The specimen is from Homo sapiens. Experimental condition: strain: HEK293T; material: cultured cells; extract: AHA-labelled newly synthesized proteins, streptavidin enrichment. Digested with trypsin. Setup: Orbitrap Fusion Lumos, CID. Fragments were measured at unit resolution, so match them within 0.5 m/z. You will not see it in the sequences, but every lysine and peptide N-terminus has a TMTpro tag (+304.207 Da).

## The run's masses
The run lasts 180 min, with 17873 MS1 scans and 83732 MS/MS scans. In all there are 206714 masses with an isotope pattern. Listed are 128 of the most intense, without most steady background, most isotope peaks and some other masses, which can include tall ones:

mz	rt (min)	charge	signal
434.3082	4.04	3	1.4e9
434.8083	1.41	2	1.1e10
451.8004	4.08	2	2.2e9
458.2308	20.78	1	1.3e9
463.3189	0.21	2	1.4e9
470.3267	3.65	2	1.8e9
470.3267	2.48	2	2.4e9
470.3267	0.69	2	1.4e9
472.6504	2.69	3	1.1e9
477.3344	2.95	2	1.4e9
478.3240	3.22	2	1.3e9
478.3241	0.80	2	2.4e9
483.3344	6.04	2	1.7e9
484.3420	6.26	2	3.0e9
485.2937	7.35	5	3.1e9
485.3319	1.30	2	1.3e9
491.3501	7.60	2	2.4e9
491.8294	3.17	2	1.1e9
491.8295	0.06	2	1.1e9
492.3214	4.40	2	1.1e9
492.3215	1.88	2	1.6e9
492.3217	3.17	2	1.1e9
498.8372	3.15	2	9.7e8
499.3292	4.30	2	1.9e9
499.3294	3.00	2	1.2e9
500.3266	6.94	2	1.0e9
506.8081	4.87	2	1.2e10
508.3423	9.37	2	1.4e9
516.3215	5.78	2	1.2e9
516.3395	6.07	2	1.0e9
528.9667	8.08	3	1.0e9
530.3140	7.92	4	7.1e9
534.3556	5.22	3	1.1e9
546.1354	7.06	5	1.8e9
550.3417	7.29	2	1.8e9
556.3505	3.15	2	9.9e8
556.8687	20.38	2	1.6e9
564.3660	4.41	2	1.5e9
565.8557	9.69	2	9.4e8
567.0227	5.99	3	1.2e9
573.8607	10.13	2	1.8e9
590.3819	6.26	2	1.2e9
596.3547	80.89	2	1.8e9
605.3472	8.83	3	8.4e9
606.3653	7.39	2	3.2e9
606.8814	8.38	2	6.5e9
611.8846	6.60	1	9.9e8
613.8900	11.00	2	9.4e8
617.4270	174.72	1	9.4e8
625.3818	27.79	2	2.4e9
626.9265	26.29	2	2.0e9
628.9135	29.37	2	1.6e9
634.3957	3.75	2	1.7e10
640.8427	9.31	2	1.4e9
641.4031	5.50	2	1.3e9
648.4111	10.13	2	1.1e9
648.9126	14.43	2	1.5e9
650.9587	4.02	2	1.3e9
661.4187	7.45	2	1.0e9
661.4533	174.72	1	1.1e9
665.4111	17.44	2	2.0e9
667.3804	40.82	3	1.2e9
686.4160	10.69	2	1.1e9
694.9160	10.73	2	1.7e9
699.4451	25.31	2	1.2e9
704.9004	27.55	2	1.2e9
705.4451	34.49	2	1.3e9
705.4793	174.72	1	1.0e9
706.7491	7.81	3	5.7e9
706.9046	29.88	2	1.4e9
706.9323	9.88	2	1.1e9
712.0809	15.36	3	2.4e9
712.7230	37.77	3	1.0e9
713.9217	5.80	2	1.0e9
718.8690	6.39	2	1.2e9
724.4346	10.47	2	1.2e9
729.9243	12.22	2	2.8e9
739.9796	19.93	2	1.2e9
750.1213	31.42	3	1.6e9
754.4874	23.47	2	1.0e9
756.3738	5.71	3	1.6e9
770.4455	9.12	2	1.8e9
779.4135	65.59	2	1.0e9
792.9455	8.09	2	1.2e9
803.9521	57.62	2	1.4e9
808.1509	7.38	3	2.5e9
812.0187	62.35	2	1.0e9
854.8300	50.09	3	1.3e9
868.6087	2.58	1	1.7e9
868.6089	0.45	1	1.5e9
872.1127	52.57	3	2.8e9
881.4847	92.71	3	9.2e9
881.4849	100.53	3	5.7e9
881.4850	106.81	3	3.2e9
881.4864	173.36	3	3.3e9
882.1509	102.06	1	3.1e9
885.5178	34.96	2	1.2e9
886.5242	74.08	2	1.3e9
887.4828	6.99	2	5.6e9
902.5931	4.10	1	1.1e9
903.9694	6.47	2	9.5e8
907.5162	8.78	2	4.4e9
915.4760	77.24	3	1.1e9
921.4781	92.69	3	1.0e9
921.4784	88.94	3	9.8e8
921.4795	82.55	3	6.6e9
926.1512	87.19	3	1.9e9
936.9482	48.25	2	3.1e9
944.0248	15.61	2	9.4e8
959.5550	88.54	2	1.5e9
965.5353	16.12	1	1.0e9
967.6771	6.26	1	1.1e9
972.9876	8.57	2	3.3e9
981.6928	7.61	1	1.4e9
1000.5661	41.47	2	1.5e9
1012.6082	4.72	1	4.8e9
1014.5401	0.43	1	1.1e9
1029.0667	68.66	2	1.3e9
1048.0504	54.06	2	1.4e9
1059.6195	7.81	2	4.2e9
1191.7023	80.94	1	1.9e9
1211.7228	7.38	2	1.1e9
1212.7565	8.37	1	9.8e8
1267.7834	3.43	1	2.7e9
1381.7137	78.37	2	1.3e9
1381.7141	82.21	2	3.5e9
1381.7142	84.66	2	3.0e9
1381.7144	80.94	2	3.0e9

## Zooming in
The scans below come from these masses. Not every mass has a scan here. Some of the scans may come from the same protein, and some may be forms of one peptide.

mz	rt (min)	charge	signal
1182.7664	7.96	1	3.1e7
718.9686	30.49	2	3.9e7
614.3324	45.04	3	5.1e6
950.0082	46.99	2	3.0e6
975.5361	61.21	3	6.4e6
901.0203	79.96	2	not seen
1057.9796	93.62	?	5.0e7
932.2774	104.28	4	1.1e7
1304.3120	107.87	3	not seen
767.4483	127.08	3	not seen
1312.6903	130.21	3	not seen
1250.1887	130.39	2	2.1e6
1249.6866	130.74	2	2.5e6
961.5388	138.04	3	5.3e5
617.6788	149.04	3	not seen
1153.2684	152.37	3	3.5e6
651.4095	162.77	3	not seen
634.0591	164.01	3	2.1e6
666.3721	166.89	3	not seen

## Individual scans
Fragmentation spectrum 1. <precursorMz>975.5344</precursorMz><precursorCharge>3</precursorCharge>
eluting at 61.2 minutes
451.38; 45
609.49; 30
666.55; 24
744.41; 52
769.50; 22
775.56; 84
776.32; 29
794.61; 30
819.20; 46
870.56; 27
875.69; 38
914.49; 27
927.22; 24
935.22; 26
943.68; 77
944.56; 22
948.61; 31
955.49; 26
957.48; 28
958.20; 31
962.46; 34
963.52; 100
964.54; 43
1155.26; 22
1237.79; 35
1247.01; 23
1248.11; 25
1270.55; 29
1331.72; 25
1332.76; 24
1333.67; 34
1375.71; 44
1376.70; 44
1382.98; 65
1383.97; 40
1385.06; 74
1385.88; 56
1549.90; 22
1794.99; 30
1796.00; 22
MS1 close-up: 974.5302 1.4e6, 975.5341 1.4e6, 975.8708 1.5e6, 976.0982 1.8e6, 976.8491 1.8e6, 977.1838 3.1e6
Top hit: SFTETMSSLSPGKPWQTK
Certainty: probable, 90%
Runners-up: none
From: MYG1 exonuclease (MYG1, Q9HB07)
Peak identities: y(1) = 451.38; y(5) = 963.52; y(8) = 1549.90; y(8)^2+ = 775.56; y(9)^2+ = 819.20; y(10)^2+ = 875.69; y(12)^2+ = 962.46; b(4) = 769.50; b(5) = 870.56; b(10) = 1375.71; b(17)^2+ = 1237.79; b(9)-18 = 1270.55; y(5) M+1 = 964.54; b(10) M+1 = 1376.70

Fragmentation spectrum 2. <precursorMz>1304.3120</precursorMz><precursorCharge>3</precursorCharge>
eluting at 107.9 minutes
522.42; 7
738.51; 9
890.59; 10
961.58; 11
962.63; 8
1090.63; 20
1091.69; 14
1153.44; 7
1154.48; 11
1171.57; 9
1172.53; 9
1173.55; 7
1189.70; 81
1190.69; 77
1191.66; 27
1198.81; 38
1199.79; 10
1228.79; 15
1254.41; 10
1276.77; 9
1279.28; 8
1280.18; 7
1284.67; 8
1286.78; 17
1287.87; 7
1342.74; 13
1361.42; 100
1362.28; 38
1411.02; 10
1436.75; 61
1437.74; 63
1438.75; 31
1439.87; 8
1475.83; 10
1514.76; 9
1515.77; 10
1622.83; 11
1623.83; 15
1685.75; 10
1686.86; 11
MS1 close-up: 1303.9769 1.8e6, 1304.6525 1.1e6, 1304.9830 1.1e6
Top hit: QESLQAEVIPDPMEGEQTWPTEEELSEAK via the M+2 peak
Certainty: favoured, 70%
Runners-up: QESLQAEVIPDPMEGEQ[Deamidated]TWPTEEELSEAK via the M+1 peak (outside chance, 15%)
Either deamidation, or the instrument picked a heavier isotope.
From: Pre-rRNA-processing protein TSR1 homolog (TSR1, Q2NL82)
Peak identities (first sequence): y(2) = 522.42; y(4) = 738.51; y(10) = 1436.75; y(11) = 1622.83; b(5) = 890.59; b(6) = 961.58; b(7) = 1090.63; b(8) = 1189.70; b(11) = 1514.76; b(8)-18 = 1171.57; b(9)-18 = 1284.67; b(20)-18^2+ = 1276.77; b(7) M+1 = 1091.69; b(8) M+1 = 1190.69; y(10) M+1 = 1437.74; b(11) M+1 = 1515.77

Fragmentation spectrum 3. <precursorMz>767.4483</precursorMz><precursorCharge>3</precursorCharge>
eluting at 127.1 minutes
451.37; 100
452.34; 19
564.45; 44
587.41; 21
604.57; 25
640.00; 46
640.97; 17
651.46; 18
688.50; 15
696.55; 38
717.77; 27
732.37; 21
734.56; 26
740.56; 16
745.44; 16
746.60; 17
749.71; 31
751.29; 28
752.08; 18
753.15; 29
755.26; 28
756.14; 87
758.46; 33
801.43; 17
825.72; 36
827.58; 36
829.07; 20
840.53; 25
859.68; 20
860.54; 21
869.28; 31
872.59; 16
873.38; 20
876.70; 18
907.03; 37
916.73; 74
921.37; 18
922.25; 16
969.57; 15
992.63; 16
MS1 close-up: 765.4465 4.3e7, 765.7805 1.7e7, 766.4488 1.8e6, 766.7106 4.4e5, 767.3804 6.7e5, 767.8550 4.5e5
Top hit: VSFLQITGGALEESLK
Certainty: probable, 90%
Runners-up: none
From: Transmembrane protein 135 (TMEM135, Q86UB9)
Peak identities: y(1) = 451.37; y(2) = 564.45; y(3) = 651.46; b(6) = 992.63; b(10)^2+ = 640.00; b(11)^2+ = 696.55; b(13)^2+ = 825.72; b(14)^2+ = 869.28; b(15)-18^2+ = 916.73; y(9)^2+ or b(9)^2+ = 604.57; y(1) M+1 = 452.34

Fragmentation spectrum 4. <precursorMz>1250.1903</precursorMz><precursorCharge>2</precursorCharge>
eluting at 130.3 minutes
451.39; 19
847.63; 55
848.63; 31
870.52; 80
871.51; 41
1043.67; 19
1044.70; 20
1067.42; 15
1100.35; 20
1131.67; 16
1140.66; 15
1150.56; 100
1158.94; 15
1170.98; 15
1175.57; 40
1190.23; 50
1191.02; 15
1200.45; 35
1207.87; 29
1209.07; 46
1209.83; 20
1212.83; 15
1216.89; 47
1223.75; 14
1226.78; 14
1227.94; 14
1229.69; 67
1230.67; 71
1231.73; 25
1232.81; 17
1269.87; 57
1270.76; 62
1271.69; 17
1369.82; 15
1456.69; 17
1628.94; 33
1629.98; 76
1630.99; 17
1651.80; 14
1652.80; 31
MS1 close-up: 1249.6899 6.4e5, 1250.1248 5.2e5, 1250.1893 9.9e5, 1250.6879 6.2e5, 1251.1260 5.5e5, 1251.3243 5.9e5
Top hit: WTYDPYVPEPVPWLK via the M+1 peak
Certainty: favoured, 80%
Runners-up: anything else (outside chance, 20%)
From: Pre-rRNA-processing protein TSR1 homolog (TSR1, Q2NL82), if the peptide is right
Peak identities: y(1) = 451.39; y(4) = 847.63; y(6) = 1043.67; y(8) = 1269.87; y(11) = 1628.94; b(4) = 870.52; b(7) = 1229.69; b(11) = 1651.80; y(4) M+1 = 848.63; b(4) M+1 = 871.51

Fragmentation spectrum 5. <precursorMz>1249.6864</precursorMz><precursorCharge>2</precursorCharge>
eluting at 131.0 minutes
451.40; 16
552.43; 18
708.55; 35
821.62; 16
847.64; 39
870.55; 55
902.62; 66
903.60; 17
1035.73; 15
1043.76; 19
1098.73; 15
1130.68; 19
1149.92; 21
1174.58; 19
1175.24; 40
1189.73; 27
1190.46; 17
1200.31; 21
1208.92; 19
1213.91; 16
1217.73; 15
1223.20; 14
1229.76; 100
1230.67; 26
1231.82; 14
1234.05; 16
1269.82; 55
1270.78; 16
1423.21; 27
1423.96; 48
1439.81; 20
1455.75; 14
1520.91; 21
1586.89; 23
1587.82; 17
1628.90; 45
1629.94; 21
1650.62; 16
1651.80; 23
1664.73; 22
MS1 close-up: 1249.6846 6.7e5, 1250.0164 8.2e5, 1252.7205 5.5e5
Top hit: WTYDPYVPEPVPWLK
Certainty: probable, 90%
Runners-up: none
From: Pre-rRNA-processing protein TSR1 homolog (TSR1, Q2NL82)
Peak identities: y(1) = 451.40; y(4) = 847.64; y(6) = 1043.76; y(8) = 1269.82; y(11) = 1628.90; b(4) = 870.55; b(6) = 1130.68; b(7) = 1229.76; b(9) = 1455.75; b(11) = 1651.80; b(7) M+1 = 1230.67; y(8) M+1 = 1270.78; y(11) M+1 = 1629.94

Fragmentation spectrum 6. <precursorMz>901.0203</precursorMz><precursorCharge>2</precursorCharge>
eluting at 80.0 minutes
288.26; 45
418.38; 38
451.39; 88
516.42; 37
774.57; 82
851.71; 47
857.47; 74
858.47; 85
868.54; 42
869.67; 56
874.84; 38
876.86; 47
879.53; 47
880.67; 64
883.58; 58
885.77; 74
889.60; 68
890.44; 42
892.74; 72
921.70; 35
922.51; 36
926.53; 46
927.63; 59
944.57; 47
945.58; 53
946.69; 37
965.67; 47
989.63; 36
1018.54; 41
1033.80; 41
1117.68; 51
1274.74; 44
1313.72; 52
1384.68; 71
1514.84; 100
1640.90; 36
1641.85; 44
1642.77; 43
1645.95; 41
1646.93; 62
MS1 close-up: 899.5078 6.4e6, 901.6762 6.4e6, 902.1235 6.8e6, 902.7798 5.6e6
Top hit: LALQTIPEDLDLR
Certainty: probable, 90%
Runners-up: none
From: Poly(A) polymerase alpha (PAPOLA, P51003) (or a close relative)
Peak identities: y(2) = 288.26; y(4) = 516.42; y(7) = 857.47; b(1) = 418.38; b(6) = 944.57

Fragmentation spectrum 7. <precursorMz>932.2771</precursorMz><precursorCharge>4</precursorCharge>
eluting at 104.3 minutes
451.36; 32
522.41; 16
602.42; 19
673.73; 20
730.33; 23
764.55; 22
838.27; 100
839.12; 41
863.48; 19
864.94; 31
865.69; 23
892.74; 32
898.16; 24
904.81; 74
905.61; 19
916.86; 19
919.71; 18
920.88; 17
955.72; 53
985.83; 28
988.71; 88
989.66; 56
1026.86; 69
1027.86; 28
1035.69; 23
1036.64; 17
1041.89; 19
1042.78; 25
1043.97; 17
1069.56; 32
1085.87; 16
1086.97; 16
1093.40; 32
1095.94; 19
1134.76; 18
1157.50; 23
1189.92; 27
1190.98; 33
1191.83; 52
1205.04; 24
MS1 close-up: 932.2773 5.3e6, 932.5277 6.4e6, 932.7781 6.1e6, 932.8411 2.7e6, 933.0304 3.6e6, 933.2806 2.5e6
Top hit: KFEQGFITDPVVLSPSHTVGDVLEAK
Certainty: secure, 99%
Runners-up: none
From: Inosine-5'-monophosphate dehydrogenase 1 (IMPDH1, P20839)
Peak identities: y(1) = 451.36; y(2) = 522.41; y(4) = 764.55; y(5) = 863.48; y(7) = 1035.69; y(17)^2+ = 1026.86; y(20)^2+ = 1190.98; b(6)^2+ = 673.73; b(9)^2+ = 838.27; b(14)^2+ = 1085.87; b(18)^3+ = 864.94; b(19)^3+ = 898.16; b(22)^3+ = 988.71; y(15)-18^2+ = 919.71; b(7)^2+ or y(11)^2+ = 730.33; b(12)^2+ or a(3) = 985.83; y(8) or y(19)^2+ = 1134.76; y(7) M+1 = 1036.64

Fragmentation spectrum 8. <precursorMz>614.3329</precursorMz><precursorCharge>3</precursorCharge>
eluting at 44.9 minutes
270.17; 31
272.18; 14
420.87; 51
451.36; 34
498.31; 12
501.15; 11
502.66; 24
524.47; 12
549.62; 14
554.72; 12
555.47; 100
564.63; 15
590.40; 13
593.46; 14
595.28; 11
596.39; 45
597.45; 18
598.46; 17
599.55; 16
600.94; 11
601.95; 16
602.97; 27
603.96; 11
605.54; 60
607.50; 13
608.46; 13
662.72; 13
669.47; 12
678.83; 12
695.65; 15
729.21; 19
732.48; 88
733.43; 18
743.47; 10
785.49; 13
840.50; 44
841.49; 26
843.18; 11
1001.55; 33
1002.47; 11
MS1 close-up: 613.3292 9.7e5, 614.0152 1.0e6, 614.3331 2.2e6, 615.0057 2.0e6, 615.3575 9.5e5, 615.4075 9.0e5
Top hit: QIDAPGDPFPLNPR
Certainty: probable, 90%
Runners-up: none
From: Pre-rRNA-processing protein TSR1 homolog (TSR1, Q2NL82)
Peak identities: y(2) = 272.18; y(5) = 596.39; y(6) = 743.47; y(7) = 840.50; y(7)^2+ = 420.87; y(10)^2+ = 555.47; b(4) = 732.48; b(7) = 1001.55; b(7)^2+ = 501.15; b(12)^2+ = 785.49; parent-18^3+ = 608.46; y(5) M+1 = 597.45; b(4) M+1 = 733.43; y(7) M+1 = 841.49; b(7) M+1 = 1002.47

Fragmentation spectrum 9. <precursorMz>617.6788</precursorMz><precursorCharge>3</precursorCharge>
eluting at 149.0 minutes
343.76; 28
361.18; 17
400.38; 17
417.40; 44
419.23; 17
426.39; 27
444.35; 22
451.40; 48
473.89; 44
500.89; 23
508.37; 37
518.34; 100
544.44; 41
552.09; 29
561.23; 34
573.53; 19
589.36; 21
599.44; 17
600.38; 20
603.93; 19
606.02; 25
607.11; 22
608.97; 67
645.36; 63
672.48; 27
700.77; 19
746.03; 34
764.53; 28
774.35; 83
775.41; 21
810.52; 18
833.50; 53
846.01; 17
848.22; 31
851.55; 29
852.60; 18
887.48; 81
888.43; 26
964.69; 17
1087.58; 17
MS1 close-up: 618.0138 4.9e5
Top hit: NVVFSIIEHFWR
Certainty: secure, 99%
Runners-up: none
From: Synaptosomal-associated protein 47 (SNAP47, Q5SQN1)
Peak identities: y(2) = 361.18; y(3) = 508.37; y(4) = 645.36; y(5) = 774.35; y(6) = 887.48; y(6)^2+ = 444.35; y(7)^2+ = 500.89; y(8) = 1087.58; y(8)^2+ = 544.44; b(1) = 419.23; b(2) = 518.34; b(4) = 764.53; b(5) = 851.55; b(5)^2+ = 426.39; b(6) = 964.69; b(8)^2+ = 603.93; b(9)^2+ = 672.48; b(10)^2+ = 746.03; b(3)-18 = 599.44; b(3)-17 = 600.38; b(5)-18 = 833.50; b(6)-18^2+ = 473.89; a(3) = 589.36; y(5) M+1 = 775.41; b(5) M+1 = 852.60; y(6) M+1 = 888.43

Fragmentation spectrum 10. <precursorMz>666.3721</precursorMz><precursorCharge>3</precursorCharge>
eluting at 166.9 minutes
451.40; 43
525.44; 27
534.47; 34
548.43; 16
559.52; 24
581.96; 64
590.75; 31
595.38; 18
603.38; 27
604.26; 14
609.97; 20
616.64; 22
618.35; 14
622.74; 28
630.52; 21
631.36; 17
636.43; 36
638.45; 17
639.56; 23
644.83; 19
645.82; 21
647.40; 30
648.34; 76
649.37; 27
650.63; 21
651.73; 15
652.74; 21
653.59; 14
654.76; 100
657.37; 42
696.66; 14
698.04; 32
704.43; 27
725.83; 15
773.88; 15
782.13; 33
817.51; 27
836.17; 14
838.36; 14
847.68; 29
Top hit: FSEAVQTLLTWIER
Certainty: probable, 90%
Runners-up: none
From: Ecto-NOX disulfide-thiol exchanger 2 (ENOX2, Q16206)
Peak identities: y(4) = 603.38; y(5) = 704.43; y(6) = 817.51; b(5) = 838.36; b(7)^2+ = 534.47; b(8)^2+ = 590.75; b(9)^2+ = 647.40; b(10)^2+ = 698.04; b(12)^2+ = 847.68; b(8)-18^2+ = 581.96; b(11)-18^2+ = 782.13; y(4) M+1 = 604.26

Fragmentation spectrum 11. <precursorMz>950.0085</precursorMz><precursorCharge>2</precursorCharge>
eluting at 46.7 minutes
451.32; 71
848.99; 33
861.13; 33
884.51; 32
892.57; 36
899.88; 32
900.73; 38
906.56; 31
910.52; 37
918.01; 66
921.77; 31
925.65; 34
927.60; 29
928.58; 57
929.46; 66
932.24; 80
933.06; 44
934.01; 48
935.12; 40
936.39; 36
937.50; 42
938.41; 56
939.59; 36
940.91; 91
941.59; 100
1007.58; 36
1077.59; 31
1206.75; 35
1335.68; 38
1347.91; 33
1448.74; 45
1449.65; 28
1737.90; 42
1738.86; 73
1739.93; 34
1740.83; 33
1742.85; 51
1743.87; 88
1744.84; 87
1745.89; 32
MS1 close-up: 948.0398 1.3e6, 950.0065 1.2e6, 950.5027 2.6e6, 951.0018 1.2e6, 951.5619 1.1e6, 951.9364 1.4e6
Top hit: VSESNGEFFFK
Certainty: uncertain, 60%
Runners-up: anything else (uncertain, 40%)
From: Integrator complex subunit 2 (INTS2, Q9H0H0), if the peptide is right
Peak identities: y(1) = 451.32; y(4) = 892.57; b(7) = 1007.58; b(10) = 1448.74; parent-18^2+ = 940.91; b(10) M+1 = 1449.65

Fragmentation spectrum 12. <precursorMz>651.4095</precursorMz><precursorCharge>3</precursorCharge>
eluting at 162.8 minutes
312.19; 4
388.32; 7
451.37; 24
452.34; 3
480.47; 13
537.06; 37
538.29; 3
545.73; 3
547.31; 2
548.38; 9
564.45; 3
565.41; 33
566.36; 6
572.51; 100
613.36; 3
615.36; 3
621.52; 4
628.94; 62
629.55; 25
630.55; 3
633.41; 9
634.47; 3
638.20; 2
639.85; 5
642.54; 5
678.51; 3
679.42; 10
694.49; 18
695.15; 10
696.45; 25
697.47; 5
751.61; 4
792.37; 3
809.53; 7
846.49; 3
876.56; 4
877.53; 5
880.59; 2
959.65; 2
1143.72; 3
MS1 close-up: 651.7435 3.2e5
Top hit: LVLSELLAIMNK
Certainty: secure, 99%
Runners-up: none
From: Integrator complex subunit 2 (INTS2, Q9H0H0)
Peak identities: y(1) = 451.37; y(2) = 565.41; y(3) = 696.45; y(4) = 809.53; y(5) = 880.59; b(5) = 846.49; b(6) = 959.65; b(6)^2+ = 480.47; b(7)^2+ = 537.06; b(8) = 1143.72; b(8)^2+ = 572.51; b(9)^2+ = 628.94; b(10)^2+ = 694.49; b(11)^2+ = 751.61; y(2)-18 = 547.31; y(2)-17 = 548.38; y(3)-18 = 678.51; y(3)-17 = 679.42; y(1) M+1 = 452.34; y(2) M+1 = 566.36; y(3) M+1 = 697.47

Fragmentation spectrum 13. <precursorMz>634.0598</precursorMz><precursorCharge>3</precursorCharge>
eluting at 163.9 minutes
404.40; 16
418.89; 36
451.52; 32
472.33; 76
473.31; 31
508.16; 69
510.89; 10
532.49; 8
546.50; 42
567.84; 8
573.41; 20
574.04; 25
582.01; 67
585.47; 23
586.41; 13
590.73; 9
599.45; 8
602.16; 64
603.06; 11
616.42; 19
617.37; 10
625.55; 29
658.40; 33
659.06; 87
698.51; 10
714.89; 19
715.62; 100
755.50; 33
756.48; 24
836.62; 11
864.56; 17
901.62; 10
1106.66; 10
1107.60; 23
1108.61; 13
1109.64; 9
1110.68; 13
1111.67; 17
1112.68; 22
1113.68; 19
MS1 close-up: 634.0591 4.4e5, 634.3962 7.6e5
Top hit: QLLLELMGILPTVR
Certainty: secure, 99%
Runners-up: none
From: Integrator complex subunit 2 (INTS2, Q9H0H0)
Peak identities: y(4) = 472.33; y(5) = 585.47; y(6) = 698.51; y(7) = 755.50; b(2) = 546.50; b(5) = 901.62; b(5)^2+ = 451.52; b(7)^2+ = 573.41; b(8)^2+ = 602.16; b(9)^2+ = 658.40; b(10)^2+ = 714.89; y(10)-17 = 1111.67; y(4) M+1 = 473.31

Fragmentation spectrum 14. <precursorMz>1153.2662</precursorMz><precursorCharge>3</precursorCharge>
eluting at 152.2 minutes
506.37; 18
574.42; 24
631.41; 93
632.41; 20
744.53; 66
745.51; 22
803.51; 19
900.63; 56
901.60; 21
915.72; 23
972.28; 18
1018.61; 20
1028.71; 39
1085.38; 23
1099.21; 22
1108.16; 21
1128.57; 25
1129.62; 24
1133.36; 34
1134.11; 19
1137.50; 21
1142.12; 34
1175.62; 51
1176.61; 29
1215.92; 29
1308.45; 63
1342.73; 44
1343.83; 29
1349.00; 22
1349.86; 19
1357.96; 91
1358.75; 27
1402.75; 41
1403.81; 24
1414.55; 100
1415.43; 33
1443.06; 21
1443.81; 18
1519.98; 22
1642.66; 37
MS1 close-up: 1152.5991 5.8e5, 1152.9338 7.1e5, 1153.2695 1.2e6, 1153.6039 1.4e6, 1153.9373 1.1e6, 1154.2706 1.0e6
Top hit: SNPEATNQPVTEQEILNIFQGVIGGDNIR
Certainty: probable, 90%
Runners-up: none
From: Integrator complex subunit 2 (INTS2, Q9H0H0)
Peak identities: y(5) = 574.42; y(6) = 631.41; y(7) = 744.53; y(9) = 900.63; y(11) = 1175.62; y(13) = 1402.75; y(20)^2+ = 1108.16; b(2) = 506.37; b(5) = 803.51; b(7) = 1018.61; b(10) = 1342.73; b(14)^2+ = 915.72; b(15)^2+ = 972.28; b(18)^2+ = 1142.12; b(19)^2+ = 1215.92; b(21)^2+ = 1308.45; b(22)^2+ = 1357.96; b(23)^2+ = 1414.55; b(24)^2+ = 1443.06; b(28)^2+ = 1642.66; y(20)-18^2+ = 1099.21; b(8)-18 = 1128.57; b(18)-18^2+ = 1133.36; b(22)-18^2+ = 1349.00; b(26)-18^2+ = 1519.98; y(10) or b(16)^2+ = 1028.71; y(6) M+1 = 632.41; y(7) M+1 = 745.51; y(9) M+1 = 901.60; y(11) M+1 = 1176.61; b(10) M+1 = 1343.83; y(13) M+1 = 1403.81

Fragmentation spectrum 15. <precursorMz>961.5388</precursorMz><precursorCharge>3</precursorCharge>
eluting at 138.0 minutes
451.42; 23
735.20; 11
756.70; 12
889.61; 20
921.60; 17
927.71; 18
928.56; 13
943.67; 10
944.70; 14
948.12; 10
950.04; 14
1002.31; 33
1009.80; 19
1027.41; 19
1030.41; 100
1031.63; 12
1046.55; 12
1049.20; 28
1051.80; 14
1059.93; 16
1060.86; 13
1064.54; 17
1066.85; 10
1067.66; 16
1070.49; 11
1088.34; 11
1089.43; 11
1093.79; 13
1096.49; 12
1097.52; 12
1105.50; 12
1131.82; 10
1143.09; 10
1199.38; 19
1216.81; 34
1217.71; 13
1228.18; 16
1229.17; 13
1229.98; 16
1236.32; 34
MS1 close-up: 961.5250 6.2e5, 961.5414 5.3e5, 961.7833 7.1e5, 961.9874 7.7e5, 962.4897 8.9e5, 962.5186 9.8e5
Top hit: LEALASPQIVAAFTSQAVDQSK
Certainty: uncertain, 60%
Runners-up: anything else (uncertain, 40%)
From: Conserved oligomeric Golgi complex subunit 7 (COG7, P83436), if the peptide is right
Peak identities: y(1) = 451.42; b(6) = 889.61; b(17)^2+ = 1002.31; b(18)^2+ = 1051.80; b(21)^2+ = 1216.81

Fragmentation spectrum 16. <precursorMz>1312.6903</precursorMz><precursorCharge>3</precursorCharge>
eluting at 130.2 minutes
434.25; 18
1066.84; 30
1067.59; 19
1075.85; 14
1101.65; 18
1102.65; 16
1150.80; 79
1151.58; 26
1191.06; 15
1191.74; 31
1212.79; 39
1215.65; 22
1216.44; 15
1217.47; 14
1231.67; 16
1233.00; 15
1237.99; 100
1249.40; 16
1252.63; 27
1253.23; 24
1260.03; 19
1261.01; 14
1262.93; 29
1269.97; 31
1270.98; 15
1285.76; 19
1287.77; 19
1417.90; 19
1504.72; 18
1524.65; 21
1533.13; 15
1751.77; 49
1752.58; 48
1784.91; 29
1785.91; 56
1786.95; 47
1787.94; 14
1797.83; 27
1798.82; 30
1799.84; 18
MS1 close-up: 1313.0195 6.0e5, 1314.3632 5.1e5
Top hit: EPPAGDQEGTALHLQTSLPALSEADTQELTQILR via the M+2 peak
Certainty: outside chance, 25%
Runners-up: EPPAGDQEGTALHLQTSLPALSEADTQELTQ[Deamidated]ILR via the M+1 peak (outside chance, 15%); EPPAGDQEGTALHLQTSLPALSEADTQ[Deamidated]ELTQILR via the M+1 peak (outside chance, 10%); EPPAGDQEGTALHLQ[Deamidated]TSLPALSEADTQELTQILR via the M+1 peak (outside chance, 5%); anything else (uncertain, 45%)
Either deamidation, or the instrument picked a heavier isotope.
From: Synaptosomal-associated protein 47 (SNAP47, Q5SQN1), if the peptide is right
Peak identities (first sequence): y(9) = 1101.65; y(11) = 1287.77; y(16) = 1784.91; y(22)^2+ = 1233.00; b(1) = 434.25; b(18)^2+ = 1075.85; b(22)^2+ = 1260.03; b(18)-18^2+ = 1066.84; b(20)-18^2+ = 1150.80; y(9) M+1 = 1102.65

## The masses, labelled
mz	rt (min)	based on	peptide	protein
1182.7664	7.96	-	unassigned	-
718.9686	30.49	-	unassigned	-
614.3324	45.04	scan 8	QIDAPGDPFPLNPR	TSR1
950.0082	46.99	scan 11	VSESNGEFFFK (uncertain)	INTS2, if the peptide is right
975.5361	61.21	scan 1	SFTETMSSLSPGKPWQTK	MYG1
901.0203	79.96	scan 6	LALQTIPEDLDLR	PAPOLA (or a close relative)
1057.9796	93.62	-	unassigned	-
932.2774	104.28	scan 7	KFEQGFITDPVVLSPSHTVGDVLEAK	IMPDH1
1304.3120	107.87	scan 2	QESLQAEVIPDPMEGEQTWPTEEELSEAK via the M+2 peak (uncertain)	TSR1
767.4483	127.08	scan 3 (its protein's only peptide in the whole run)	VSFLQITGGALEESLK	TMEM135 (rests on one peptide)
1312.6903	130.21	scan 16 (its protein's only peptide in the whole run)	EPPAGDQEGTALHLQTSLPALSEADTQELTQILR via the M+2 peak (only a guess)	SNAP47, if the peptide is right (rests on one peptide)
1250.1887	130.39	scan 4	WTYDPYVPEPVPWLK via the M+1 peak (uncertain)	TSR1, if the peptide is right
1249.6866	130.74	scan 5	WTYDPYVPEPVPWLK	TSR1
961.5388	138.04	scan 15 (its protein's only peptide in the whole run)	LEALASPQIVAAFTSQAVDQSK (uncertain)	COG7, if the peptide is right (rests on one peptide)
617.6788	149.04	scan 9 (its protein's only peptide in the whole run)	NVVFSIIEHFWR	SNAP47 (rests on one peptide)
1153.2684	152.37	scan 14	SNPEATNQPVTEQEILNIFQGVIGGDNIR	INTS2
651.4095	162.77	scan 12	LVLSELLAIMNK	INTS2
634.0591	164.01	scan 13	QLLLELMGILPTVR	INTS2
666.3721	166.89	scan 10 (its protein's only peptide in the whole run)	FSEAVQTLLTWIER	ENOX2 (rests on one peptide)

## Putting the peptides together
- Scans 2, 5 and 8: 3 peptides of Pre-rRNA-processing protein TSR1 homolog (TSR1, Q2NL82). These scans cover residues 301-314, 352-380 and 777-791 of its 804 residues. Scan 4 may belong here too.
- Scans 12, 13 and 14: 3 peptides of Integrator complex subunit 2 (INTS2, Q9H0H0). These scans cover residues 141-152, 342-355 and 610-638 of its 1204 residues. Scan 11 may belong here too.